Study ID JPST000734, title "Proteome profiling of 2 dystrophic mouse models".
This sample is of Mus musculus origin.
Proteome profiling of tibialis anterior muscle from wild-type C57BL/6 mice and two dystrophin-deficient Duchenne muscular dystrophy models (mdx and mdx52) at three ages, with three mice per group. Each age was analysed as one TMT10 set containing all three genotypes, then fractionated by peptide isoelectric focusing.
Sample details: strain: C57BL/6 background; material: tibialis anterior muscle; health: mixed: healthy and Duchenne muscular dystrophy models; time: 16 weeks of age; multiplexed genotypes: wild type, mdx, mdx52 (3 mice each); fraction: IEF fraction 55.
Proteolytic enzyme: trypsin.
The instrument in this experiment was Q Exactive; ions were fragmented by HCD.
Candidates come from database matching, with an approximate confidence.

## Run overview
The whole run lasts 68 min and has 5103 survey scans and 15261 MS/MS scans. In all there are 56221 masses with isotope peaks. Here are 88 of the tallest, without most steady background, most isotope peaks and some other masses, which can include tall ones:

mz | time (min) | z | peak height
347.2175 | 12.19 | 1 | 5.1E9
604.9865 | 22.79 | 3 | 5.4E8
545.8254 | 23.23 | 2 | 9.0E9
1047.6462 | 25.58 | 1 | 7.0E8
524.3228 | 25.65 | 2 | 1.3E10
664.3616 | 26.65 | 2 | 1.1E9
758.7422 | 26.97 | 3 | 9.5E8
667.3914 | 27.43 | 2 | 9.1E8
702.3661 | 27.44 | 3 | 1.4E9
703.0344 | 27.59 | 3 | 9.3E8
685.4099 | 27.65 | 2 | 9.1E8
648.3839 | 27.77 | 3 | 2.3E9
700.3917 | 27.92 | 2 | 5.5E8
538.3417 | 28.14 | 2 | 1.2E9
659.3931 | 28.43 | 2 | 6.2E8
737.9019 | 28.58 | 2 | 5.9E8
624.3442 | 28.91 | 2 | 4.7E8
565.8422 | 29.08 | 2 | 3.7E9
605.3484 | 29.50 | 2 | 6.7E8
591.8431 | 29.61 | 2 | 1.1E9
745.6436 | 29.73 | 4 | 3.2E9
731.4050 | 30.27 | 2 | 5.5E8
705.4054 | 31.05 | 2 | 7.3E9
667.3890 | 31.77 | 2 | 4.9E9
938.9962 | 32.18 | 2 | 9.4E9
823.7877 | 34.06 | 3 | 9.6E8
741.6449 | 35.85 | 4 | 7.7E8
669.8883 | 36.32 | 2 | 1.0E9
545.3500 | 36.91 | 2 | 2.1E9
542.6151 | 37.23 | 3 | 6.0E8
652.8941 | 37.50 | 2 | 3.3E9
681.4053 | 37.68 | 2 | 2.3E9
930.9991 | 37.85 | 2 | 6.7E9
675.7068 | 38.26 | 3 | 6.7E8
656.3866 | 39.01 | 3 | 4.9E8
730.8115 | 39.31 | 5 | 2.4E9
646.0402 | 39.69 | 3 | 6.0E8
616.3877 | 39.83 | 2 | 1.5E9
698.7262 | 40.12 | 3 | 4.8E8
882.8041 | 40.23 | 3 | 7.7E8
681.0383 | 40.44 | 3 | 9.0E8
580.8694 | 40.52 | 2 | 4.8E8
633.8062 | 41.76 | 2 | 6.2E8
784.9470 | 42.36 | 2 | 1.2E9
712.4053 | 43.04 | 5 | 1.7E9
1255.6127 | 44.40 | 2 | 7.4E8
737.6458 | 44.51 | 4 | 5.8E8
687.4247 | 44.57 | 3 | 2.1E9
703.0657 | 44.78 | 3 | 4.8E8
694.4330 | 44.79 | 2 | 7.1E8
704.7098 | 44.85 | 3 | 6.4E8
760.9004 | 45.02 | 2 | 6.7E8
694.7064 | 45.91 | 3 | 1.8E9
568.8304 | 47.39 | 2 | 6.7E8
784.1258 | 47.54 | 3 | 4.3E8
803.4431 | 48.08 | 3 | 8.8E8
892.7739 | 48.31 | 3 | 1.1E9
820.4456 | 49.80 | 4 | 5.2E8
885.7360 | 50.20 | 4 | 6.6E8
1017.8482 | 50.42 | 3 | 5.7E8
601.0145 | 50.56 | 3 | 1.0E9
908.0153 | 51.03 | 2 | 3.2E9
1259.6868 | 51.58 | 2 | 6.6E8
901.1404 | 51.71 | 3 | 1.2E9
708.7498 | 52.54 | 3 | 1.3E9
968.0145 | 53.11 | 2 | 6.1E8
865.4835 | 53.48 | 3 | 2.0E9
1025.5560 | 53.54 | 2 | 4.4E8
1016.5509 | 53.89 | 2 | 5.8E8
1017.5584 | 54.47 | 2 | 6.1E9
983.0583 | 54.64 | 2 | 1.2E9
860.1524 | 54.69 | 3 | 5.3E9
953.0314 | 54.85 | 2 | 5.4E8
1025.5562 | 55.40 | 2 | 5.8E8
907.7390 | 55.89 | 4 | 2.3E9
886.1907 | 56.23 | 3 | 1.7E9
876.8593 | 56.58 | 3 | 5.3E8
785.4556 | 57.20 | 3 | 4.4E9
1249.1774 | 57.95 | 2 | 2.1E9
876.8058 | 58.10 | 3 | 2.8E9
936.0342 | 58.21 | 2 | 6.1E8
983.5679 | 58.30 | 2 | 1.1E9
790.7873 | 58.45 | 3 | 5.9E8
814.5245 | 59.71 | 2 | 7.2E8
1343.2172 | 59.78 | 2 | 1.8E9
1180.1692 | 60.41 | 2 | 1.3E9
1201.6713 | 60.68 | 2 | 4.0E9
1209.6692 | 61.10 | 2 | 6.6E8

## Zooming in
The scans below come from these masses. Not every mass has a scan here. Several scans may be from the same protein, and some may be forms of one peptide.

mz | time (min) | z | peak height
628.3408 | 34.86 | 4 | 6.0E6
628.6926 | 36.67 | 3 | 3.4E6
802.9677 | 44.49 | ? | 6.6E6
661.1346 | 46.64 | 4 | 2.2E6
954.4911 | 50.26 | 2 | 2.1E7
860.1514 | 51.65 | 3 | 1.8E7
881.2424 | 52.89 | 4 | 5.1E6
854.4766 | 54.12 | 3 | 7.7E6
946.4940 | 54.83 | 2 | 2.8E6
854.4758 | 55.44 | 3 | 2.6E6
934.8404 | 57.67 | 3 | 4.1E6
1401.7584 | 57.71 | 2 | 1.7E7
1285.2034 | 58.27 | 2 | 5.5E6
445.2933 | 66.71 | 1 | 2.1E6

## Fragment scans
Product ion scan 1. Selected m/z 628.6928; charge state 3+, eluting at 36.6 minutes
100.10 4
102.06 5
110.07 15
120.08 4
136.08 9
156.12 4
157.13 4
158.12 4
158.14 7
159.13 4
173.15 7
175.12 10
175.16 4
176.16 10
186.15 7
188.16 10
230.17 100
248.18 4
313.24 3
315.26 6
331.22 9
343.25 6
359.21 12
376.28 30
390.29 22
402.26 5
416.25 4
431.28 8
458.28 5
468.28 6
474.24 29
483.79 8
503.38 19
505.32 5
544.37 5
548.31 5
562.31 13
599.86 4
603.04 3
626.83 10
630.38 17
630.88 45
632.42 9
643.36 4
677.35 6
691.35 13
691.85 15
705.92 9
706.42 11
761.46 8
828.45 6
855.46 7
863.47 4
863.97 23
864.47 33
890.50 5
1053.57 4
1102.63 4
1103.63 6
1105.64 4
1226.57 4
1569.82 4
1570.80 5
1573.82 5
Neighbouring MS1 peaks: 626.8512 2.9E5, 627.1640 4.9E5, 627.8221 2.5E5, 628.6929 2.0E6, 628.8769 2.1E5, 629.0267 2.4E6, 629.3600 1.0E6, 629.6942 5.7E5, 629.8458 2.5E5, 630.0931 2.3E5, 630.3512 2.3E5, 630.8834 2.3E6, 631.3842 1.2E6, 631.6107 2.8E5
Interpreted peaks: none made
Candidate: no confident match

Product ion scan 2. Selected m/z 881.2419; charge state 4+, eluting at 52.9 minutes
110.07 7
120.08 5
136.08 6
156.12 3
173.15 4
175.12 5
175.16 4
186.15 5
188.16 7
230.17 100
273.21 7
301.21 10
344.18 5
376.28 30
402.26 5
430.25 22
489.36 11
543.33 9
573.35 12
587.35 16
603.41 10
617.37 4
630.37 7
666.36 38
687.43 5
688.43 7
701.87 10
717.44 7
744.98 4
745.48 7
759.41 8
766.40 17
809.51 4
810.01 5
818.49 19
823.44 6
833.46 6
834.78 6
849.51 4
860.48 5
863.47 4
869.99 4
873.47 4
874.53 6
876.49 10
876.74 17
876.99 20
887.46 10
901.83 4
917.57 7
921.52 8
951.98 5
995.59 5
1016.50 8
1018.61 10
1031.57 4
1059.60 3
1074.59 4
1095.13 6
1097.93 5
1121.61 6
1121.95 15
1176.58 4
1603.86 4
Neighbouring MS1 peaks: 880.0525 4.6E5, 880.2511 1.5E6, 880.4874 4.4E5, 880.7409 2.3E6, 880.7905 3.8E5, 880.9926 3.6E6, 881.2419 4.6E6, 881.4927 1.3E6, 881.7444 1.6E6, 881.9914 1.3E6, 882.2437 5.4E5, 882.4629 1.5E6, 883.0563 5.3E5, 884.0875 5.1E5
Interpreted peaks: y1 +K[TMT6plex] = 376.28, y2 +L = 489.36, y3 +N = 603.41, y4 +N = 717.44, y5 +T = 818.49, y6 +V = 917.57, y7 +T = 1018.61, y8++ +K[TMT6plex] = 688.43, y9++ +L = 744.98, y10++ +E = 809.51, y14++ = 1059.60, y15++ +A = 1095.13, y21+++ = 1031.57, y22+++ +E = 1074.59, b1 +[TMT6plex]-A = 301.21, b2 +E = 430.25, b3 +L = 543.33, b4 +S = 630.37, b5 +E = 759.41, b7++ +GK[TMT6plex] = 587.35, a1 = 273.21, a2 = 402.26, parent-H2O++++ = 876.74, parent-NH3++++ = 876.99, tag ion = 230.17, y10++ 13C = 810.01
Candidate: [TMT6plex]-AELSEGK[TMT6plex]C[Carbamidomethyl]AELEEELK[TMT6plex]TVTNNLK[TMT6plex] [0.99]
Source protein: Tropomyosin alpha-1 chain (Tpm1, P58771)

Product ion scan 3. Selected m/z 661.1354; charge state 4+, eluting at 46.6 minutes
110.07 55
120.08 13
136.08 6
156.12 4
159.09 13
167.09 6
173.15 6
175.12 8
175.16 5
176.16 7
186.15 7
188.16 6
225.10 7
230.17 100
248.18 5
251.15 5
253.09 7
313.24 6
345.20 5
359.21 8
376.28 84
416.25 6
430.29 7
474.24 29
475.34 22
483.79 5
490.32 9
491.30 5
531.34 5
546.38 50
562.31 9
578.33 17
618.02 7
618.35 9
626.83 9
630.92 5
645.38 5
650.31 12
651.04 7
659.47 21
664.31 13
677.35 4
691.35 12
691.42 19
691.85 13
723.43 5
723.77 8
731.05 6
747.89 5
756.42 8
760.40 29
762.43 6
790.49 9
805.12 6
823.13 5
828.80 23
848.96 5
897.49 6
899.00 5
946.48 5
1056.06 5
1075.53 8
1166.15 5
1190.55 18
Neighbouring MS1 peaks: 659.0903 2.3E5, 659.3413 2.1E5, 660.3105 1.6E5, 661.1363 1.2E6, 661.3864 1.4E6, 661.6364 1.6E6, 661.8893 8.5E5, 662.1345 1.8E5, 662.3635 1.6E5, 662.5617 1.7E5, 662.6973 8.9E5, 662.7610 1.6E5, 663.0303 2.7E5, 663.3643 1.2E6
Interpreted peaks: y1 +K[TMT6plex] = 376.28, y2 +D = 491.30, y3 +S = 578.33, y4 +L = 691.42, y5 +V = 790.49, y7++ +IK[TMT6plex] = 630.92, y12+++ = 723.43, b1 +[TMT6plex]-E = 359.21, b2 +D = 474.24, b3++ +K[TMT6plex] = 416.25, b5++ +YE = 562.31, b6++ +E = 626.83, b7++ +E = 691.35, b8++ +I = 747.89, b9+++ +K[TMT6plex] = 618.02, b10+++ +V = 651.04, y11-NH3++ = 897.49, imm(Y) = 136.08, tag ion = 230.17, b9+++ 13C = 618.35, b7++ 13C = 691.85, y12+++ 13C = 723.77
Candidate: [TMT6plex]-EDK[TMT6plex]YEEEIK[TMT6plex]VLSDK[TMT6plex] [0.99]
Source protein: Tropomyosin alpha-1 chain (Tpm1, P58771)

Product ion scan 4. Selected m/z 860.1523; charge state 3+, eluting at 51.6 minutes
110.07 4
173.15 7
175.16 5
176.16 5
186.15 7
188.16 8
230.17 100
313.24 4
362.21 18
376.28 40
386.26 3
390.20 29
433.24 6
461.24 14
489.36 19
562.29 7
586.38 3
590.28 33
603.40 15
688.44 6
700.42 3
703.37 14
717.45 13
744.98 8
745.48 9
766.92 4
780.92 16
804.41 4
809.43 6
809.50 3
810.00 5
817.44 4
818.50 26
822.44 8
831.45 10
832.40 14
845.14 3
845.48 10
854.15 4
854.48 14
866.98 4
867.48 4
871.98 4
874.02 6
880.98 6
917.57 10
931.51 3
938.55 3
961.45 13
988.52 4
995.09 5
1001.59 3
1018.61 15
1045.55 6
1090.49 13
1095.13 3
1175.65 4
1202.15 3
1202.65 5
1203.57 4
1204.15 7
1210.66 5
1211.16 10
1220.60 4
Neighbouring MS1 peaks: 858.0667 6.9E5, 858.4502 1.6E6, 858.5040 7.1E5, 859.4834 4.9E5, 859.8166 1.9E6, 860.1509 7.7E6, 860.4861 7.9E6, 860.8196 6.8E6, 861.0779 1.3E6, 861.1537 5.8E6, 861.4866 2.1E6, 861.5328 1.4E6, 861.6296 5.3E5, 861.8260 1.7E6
Relative to scan 2, the neutral mass is about 943.50 Da lighter. Recurring here: scan 2's y4, y5, y6, y7, y8++, y9++, y10++ and y15++.
Interpreted peaks: y1 +K[TMT6plex] = 376.28, y2 +L = 489.36, y3 +N = 603.40, y4 +N = 717.45, y5 +T = 818.50, y6 +V = 917.57, y7 +T = 1018.61, y8++ +K[TMT6plex] = 688.44, y9++ +L = 744.98, y10++ +E = 809.50, y11++ +E = 874.02, y12++ +E = 938.55, y13++ +L = 995.09, y15++ +AE = 1095.13, b1 +[TMT6plex]-C[Carbamidomethyl] = 390.20, b2 +A = 461.24, b3 +E = 590.28, b4 +L = 703.37, b5 +E = 832.40, b6 +E = 961.45, b7 +E = 1090.49, b8 +L = 1203.57, b9++ +K[TMT6plex] = 780.92, b10++ +T = 831.45, b11++ +V = 880.98, b12++ +T = 931.51, b13++ +N = 988.52, b14++ +N = 1045.55, y3-NH3 = 586.38, y4-NH3 = 700.42, y7-NH3 = 1001.59, b10-H2O++ = 822.44, b11-H2O++ = 871.98, a1 = 362.21, a2 = 433.24, a3 = 562.29, a5 = 804.41, parent-H2O+++ = 854.15, parent-NH3+++ = 854.48, tag ion = 230.17, y9++ 13C = 745.48, y10++ 13C = 810.00
Candidate: [TMT6plex]-C[Carbamidomethyl]AELEEELK[TMT6plex]TVTNNLK[TMT6plex] [0.99]
Source protein: Tropomyosin alpha-1 chain (Tpm1, P58771)

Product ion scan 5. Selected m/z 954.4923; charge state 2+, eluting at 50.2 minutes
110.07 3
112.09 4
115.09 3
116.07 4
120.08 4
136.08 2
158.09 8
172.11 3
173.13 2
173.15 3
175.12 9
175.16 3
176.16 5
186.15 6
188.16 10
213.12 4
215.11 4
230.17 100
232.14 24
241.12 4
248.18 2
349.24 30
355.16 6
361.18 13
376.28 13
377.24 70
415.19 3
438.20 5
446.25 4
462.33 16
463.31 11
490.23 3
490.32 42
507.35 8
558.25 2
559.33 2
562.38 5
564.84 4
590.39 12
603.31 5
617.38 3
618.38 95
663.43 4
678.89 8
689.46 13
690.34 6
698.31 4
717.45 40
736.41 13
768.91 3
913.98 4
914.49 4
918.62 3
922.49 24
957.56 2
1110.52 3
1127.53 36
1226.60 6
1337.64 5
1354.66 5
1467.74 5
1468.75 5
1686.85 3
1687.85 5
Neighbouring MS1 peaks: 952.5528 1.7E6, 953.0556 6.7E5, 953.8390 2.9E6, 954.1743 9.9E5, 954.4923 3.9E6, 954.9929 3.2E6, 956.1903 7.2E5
Interpreted peaks: y1 +R = 175.12, y2 +G = 232.14, y3 +E = 361.18, y4 +E = 490.23, y5 +I = 603.31, y6 +S = 690.34, b1 +[TMT6plex]-F = 377.24, b2 +I = 490.32, b3 +Q = 618.38, b4 +V = 717.45, b6 +PE[Methyl] = 957.56, y1-NH3 = 158.09, y2-NH3 = 215.11, y10-CH4SO = 1127.53, y11-CH4SO = 1226.60, y12-CH4SO = 1354.66, y13-CH4SO = 1467.74, a1 = 349.24, a2 = 462.33, a3 = 590.39, a4 = 689.46, parent-CH4SO++ = 922.49, internal-PE[Methyl]-CO = 213.12, internal-PE[Methyl] = 241.12, internal-PE[Methyl]N = 355.16, imm(R-NH3) = 112.09, imm(F) = 120.08, tag ion = 230.17, y13-CH4SO 13C = 1468.75
Candidate: [TMT6plex]-FIQVPE[Methyl]NM[Oxidation]SIEEGR [0.85]
Source protein: Myotilin (Myot, Q9JIF9)

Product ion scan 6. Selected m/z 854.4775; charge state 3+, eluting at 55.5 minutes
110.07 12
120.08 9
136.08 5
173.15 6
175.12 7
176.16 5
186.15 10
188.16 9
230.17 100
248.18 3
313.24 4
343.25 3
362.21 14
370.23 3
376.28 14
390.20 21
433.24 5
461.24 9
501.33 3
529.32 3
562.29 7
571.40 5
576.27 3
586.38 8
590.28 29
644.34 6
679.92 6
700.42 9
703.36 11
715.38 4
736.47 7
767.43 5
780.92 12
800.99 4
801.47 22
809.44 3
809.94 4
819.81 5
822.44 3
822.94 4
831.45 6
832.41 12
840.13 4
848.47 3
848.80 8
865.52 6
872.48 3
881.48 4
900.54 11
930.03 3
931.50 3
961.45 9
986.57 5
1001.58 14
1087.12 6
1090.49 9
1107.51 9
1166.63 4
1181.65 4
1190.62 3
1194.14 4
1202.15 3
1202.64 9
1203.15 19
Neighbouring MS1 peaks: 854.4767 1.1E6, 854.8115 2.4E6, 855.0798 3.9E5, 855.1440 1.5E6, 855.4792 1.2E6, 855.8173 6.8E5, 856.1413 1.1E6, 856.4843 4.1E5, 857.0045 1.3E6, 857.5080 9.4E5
Compared with scan 4, the neutral mass is about 17.02 Da lighter. Shared peaks include that scan's b4, b5, b6, b7, b9++, b10++, b12++ and y1. Moved by the same mass: that scan's y3 to 586.38, y4 to 700.42, y5 to 801.47, y6 to 900.54, y7 to 1001.58.
Interpreted peaks: y1 +K[TMT6plex] = 376.28, y3 +N[Ammonia-loss]L = 586.38, y4 +N = 700.42, y5 +T = 801.47, y6 +V = 900.54, y7 +T = 1001.58, y8++ +K[TMT6plex] = 679.92, y9++ +L = 736.47, y10++ +E = 800.99, y11++ +E = 865.52, y12++ +E = 930.03, y13++ +L = 986.57, b1 +[TMT6plex]-C[Carbamidomethyl] = 390.20, b2 +A = 461.24, b3 +E = 590.28, b4 +L = 703.36, b5 +E = 832.41, b6 +E = 961.45, b7 +E = 1090.49, b9++ +LK[TMT6plex] = 780.92, b10++ +T = 831.45, b12++ +VT = 931.50, b10-H2O++ = 822.44, a1 = 362.21, a2 = 433.24, a3 = 562.29, parent-H2O+++ = 848.47, parent-NH3+++ = 848.80, tag ion = 230.17, b10-H2O++ 13C = 822.94
Candidate: [TMT6plex]-C[Carbamidomethyl]AELEEELK[TMT6plex]TVTNN[Ammonia-loss]LK[TMT6plex] [0.60] or [TMT6plex]-C[Carbamidomethyl]AELEEELK[TMT6plex]TVTN[Ammonia-loss]NLK[TMT6plex] [0.15]
The doubt is over which residue is modified.
Source protein: Tropomyosin alpha-1 chain (Tpm1, P58771), if the peptide is right

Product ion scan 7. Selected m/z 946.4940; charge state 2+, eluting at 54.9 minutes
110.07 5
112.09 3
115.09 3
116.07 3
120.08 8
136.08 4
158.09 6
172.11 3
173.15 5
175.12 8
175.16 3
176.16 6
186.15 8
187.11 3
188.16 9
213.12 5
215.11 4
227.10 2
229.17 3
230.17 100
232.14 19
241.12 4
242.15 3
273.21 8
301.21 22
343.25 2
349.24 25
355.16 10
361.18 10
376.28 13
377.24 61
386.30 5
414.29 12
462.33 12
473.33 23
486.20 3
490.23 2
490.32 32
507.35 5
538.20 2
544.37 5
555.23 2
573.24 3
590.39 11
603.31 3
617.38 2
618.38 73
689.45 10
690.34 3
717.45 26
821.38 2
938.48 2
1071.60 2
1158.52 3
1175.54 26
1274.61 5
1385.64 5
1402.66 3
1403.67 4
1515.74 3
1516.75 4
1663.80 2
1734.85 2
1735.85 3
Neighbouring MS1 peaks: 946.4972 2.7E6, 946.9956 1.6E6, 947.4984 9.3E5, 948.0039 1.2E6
Against scan 5, this peptide measures about 16.00 Da lighter. The peaks in common include scan 5's b3, b4, y1, y2, y3, y4, y5 and y6.
Interpreted peaks: y1 +R = 175.12, y2 +G = 232.14, y3 +E = 361.18, y4 +E = 490.23, y5 +I = 603.31, y6 +S = 690.34, y7 +M = 821.38, y10 +PE[Methyl]N = 1175.54, y11 +V = 1274.61, y12 +Q = 1402.66, y13 +I = 1515.74, b1 +[TMT6plex]-F = 377.24, b2 +I = 490.32, b3 +Q = 618.38, b4 +V = 717.45, b7 +PE[Methyl]N = 1071.60, y1-NH3 = 158.09, y2-NH3 = 215.11, y10-NH3 = 1158.52, y12-NH3 = 1385.64, a1 = 349.24, a2 = 462.33, a3 = 590.39, a4 = 689.45, internal-PE[Methyl]-CO = 213.12, internal-PE[Methyl] = 241.12, internal-IQ = 242.15, internal-PE[Methyl]N = 355.16, internal-PE[Methyl]NM = 486.20, internal-PE[Methyl]NMS = 573.24, imm(R-NH3) = 112.09, imm(F) = 120.08, tag ion = 230.17, y12 13C = 1403.67, y13 13C = 1516.75
Candidate: [TMT6plex]-FIQVPE[Methyl]NMSIEEGR [0.85]
Source protein: Myotilin (Myot, Q9JIF9)

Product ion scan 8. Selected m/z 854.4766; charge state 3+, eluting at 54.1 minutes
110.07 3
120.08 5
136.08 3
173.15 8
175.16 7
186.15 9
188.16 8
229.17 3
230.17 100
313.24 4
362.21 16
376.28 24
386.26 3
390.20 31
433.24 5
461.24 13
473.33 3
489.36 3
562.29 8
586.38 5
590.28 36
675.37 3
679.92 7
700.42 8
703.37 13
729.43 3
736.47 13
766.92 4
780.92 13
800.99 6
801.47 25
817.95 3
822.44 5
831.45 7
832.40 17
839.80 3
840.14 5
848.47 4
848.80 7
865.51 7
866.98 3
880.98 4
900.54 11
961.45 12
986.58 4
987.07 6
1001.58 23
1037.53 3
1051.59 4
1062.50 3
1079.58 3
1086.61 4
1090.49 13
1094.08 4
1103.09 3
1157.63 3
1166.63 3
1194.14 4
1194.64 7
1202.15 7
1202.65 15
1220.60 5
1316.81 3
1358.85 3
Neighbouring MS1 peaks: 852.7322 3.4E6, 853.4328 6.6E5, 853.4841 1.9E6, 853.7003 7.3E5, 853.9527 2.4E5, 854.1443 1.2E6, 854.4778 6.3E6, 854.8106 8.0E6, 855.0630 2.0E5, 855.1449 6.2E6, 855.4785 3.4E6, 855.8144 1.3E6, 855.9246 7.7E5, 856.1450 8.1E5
Compared with scan 4, the neutral mass is about 17.03 Da lighter. The peaks in common include that scan's b5, b6, b7, b9++, b10++, b11++, y1 and y2. Moved by the same mass: that scan's y3 to 586.38, y4 to 700.42, y5 to 801.47, y6 to 900.54, y7 to 1001.58.
Interpreted peaks: y1 +K[TMT6plex] = 376.28, y2 +L = 489.36, y3 +N[Ammonia-loss] = 586.38, y4 +N = 700.42, y5 +T = 801.47, y6 +V = 900.54, y7 +T = 1001.58, y8 +K[TMT6plex] = 1358.85, y8++ = 679.92, y9++ +L = 736.47, y10++ +E = 800.99, y11++ +E = 865.51, y13++ +LE = 986.58, y15++ +AE = 1086.61, b1 +[TMT6plex]-C[Carbamidomethyl] = 390.20, b2 +A = 461.24, b3 +E = 590.28, b4 +L = 703.37, b5 +E = 832.40, b6 +E = 961.45, b7 +E = 1090.49, b9++ +LK[TMT6plex] = 780.92, b10++ +T = 831.45, b11++ +V = 880.98, b10-H2O++ = 822.44, a1 = 362.21, a2 = 433.24, a3 = 562.29, a4 = 675.37, a7 = 1062.50, parent-H2O+++ = 848.47, parent-NH3+++ = 848.80, internal-EELK[TMT6plex] = 729.43, tag ion = 230.17, y13++ 13C = 987.07
Candidate: [TMT6plex]-C[Carbamidomethyl]AELEEELK[TMT6plex]TVTNN[Ammonia-loss]LK[TMT6plex] [0.60] or [TMT6plex]-C[Carbamidomethyl]AELEEELK[TMT6plex]TVTN[Ammonia-loss]NLK[TMT6plex] [0.15]
The doubt is over which residue is modified.
Source protein: Tropomyosin alpha-1 chain (Tpm1, P58771), if the peptide is right

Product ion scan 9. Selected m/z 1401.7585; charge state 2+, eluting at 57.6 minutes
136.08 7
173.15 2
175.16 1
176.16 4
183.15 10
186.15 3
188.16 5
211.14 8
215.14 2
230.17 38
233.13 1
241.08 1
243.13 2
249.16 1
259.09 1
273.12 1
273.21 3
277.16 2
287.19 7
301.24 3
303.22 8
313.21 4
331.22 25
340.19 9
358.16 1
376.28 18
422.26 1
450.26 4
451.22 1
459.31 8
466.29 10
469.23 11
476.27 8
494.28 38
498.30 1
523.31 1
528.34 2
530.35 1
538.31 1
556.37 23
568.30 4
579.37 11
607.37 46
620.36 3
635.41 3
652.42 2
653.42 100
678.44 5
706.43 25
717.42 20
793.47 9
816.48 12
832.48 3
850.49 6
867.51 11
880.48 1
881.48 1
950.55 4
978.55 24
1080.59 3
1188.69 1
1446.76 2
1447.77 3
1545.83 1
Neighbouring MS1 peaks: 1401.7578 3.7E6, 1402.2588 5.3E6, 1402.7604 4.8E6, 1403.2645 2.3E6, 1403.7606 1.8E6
Interpreted peaks: y1 +K[TMT6plex] = 376.28, y2 +M[Oxidation] = 523.31, y3 +P = 620.36, y4 +P = 717.42, y5 +Y = 880.48, b1 +[TMT6plex]-T = 331.22, b2 +Y = 494.28, b3 +L = 607.37, b4 +V = 706.43, b5 +S = 793.47, b6 +G = 850.49, b7 +Q = 978.55, b9 +PL = 1188.69, b12 +EEV = 1545.83, y2-CH4SO = 459.31, y3-CH4SO = 556.37, y4-CH4SO = 653.42, y5-CH4SO = 816.48, y7-CH4SO = 1080.59, b2-H2O = 476.27, b6-H2O = 832.48, a1 = 303.22, a2 = 466.29, a3 = 579.37, a4 = 678.44, a7 = 950.55, internal-PL-CO = 183.15, internal-PL = 211.14, internal-IT = 215.14, internal-EE-H2O = 241.08, internal-LE = 243.13, internal-YL-CO = 249.16, internal-EE = 259.09, internal-SGQ = 273.12, internal-YL = 277.16, internal-PLE = 340.19, internal-EEV = 358.16, internal-PLEE = 469.23, internal-PLEEV = 568.30, imm(Y) = 136.08, tag ion = 230.17, y5 13C = 881.48
Candidate: [TMT6plex]-TYLVSGQPLEEVITYYPPM[Oxidation]K[TMT6plex] [0.99]
Source protein: Prostaglandin E synthase 2 (Ptges2, Q8BWM0)

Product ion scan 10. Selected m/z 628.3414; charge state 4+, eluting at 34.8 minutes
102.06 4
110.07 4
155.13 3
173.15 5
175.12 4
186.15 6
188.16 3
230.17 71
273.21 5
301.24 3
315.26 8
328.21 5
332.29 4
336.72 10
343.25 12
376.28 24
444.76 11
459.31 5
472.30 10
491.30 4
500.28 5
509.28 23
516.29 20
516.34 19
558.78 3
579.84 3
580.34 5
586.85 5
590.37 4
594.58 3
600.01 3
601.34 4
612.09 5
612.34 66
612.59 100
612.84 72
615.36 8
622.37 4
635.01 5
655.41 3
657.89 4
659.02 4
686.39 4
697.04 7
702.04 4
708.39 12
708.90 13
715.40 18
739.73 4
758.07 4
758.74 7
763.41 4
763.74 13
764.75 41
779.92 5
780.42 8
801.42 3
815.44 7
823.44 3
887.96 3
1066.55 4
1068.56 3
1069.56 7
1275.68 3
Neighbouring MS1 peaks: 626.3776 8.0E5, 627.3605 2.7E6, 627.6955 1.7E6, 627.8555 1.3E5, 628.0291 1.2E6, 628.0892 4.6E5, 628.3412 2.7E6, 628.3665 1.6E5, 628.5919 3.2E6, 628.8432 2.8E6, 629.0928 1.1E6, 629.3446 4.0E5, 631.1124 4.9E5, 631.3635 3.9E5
Interpreted peaks: y1 +K[TMT6plex] = 376.28, b1 +[TMT6plex]-L = 343.25, b2 +E = 472.30, b3 +E[Methyl] = 615.36, b4 +A = 686.39, b5 +E = 815.44, b6++ +K[TMT6plex] = 586.85, b7++ +A = 622.37, b8++ +A = 657.89, b9++ +D = 715.40, b10++ +E = 779.92, b11++ +S = 823.44, b12++ +E = 887.96, y2-CH4SO = 459.31, y3-CH4SO = 516.34, a1 = 315.26, parent-CH4SO++++ = 612.34, imm(E) = 102.06, tag ion = 230.17, parent-CH4SO++++ 13C = 612.59, parent-CH4SO++++ 13C2 = 612.84, b10++ 13C = 780.42
Candidate: [TMT6plex]-LEE[Methyl]AEK[TMT6plex]AADESERGM[Oxidation]K[TMT6plex] [0.85]
Source protein: Tropomyosin alpha-1 chain (Tpm1, P58771) (or a close relative)

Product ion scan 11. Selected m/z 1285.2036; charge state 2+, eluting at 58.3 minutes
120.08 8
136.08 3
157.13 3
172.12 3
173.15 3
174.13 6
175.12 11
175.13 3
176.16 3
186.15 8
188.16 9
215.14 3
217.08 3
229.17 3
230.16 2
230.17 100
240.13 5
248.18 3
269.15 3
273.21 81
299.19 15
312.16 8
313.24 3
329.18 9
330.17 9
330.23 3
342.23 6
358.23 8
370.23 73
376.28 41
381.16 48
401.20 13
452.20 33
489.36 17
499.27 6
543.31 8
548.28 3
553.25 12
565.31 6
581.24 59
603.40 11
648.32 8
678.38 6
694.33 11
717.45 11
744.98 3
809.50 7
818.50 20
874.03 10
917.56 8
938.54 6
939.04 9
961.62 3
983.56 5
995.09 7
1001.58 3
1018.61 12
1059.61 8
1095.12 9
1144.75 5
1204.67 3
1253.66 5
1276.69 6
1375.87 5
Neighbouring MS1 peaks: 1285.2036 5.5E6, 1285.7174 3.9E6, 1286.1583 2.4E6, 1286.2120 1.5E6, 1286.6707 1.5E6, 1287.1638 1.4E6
Relative to scan 4, the neutral mass is about 9.04 Da lighter. The peaks in common include that scan's y6, y7, y9++, y10++, y11++, y12++, y13++ and y15++. Moved by the same mass: scan 4's b1 to 381.16, b2 to 452.20, b3 to 581.24, b4 to 694.33.
Interpreted peaks: y1 +K[TMT6plex] = 376.28, y2 +L = 489.36, y3 +N = 603.40, y4 +N = 717.45, y5 +T = 818.50, y6 +V = 917.56, y7 +T = 1018.61, y8 +K[TMT6plex] = 1375.87, y9++ +L = 744.98, y10++ +E = 809.50, y11++ +E = 874.03, y12++ +E = 938.54, y13++ +L = 995.09, y14++ +E = 1059.61, y15++ +A = 1095.12, b1 +[TMT6plex]-C[Trioxidation] = 381.16, b2 +A = 452.20, b3 +E = 581.24, b4 +L = 694.33, y7-NH3 = 1001.58, a3 = 553.25, parent-NH3++ = 1276.69, tag ion = 230.17, y12++ 13C = 939.04
Candidate: [TMT6plex]-C[Trioxidation]AELEEELK[TMT6plex]TVTNNLK[TMT6plex] [0.90]
Source protein: Tropomyosin alpha-1 chain (Tpm1, P58771)

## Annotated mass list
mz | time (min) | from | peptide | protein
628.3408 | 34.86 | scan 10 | [TMT6plex]-LEE[Methyl]AEK[TMT6plex]AADESERGM[Oxidation]K[TMT6plex] | Tpm1 (or a close relative)
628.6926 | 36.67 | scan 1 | not assigned | -
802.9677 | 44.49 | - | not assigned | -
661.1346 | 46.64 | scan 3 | [TMT6plex]-EDK[TMT6plex]YEEEIK[TMT6plex]VLSDK[TMT6plex] | Tpm1
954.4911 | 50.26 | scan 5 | [TMT6plex]-FIQVPE[Methyl]NM[Oxidation]SIEEGR | Myot
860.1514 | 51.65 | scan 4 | [TMT6plex]-C[Carbamidomethyl]AELEEELK[TMT6plex]TVTNNLK[TMT6plex] | Tpm1
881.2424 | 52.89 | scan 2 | [TMT6plex]-AELSEGK[TMT6plex]C[Carbamidomethyl]AELEEELK[TMT6plex]TVTNNLK[TMT6plex] | Tpm1
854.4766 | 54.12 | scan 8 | [TMT6plex]-C[Carbamidomethyl]AELEEELK[TMT6plex]TVTNN[Ammonia-loss]LK[TMT6plex] (uncertain) | Tpm1, if the peptide is right
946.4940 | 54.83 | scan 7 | [TMT6plex]-FIQVPE[Methyl]NMSIEEGR | Myot
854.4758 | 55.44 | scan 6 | [TMT6plex]-C[Carbamidomethyl]AELEEELK[TMT6plex]TVTNN[Ammonia-loss]LK[TMT6plex] (uncertain) | Tpm1, if the peptide is right
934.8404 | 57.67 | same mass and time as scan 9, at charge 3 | [TMT6plex]-TYLVSGQPLEEVITYYPPM[Oxidation]K[TMT6plex] | Ptges2
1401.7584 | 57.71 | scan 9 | [TMT6plex]-TYLVSGQPLEEVITYYPPM[Oxidation]K[TMT6plex] | Ptges2
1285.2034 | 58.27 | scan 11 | [TMT6plex]-C[Trioxidation]AELEEELK[TMT6plex]TVTNNLK[TMT6plex] | Tpm1
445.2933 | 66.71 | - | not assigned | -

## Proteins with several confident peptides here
- Scans 2, 3, 4, 10 and 11: 4 peptides of Tropomyosin alpha-1 chain (Tpm1, P58771). These scans cover residues 113-128, 183-205 and 218-231 of its 284 residues. 1 of the peptides could also come from a close relative. Scans 6 and 8 may belong here too.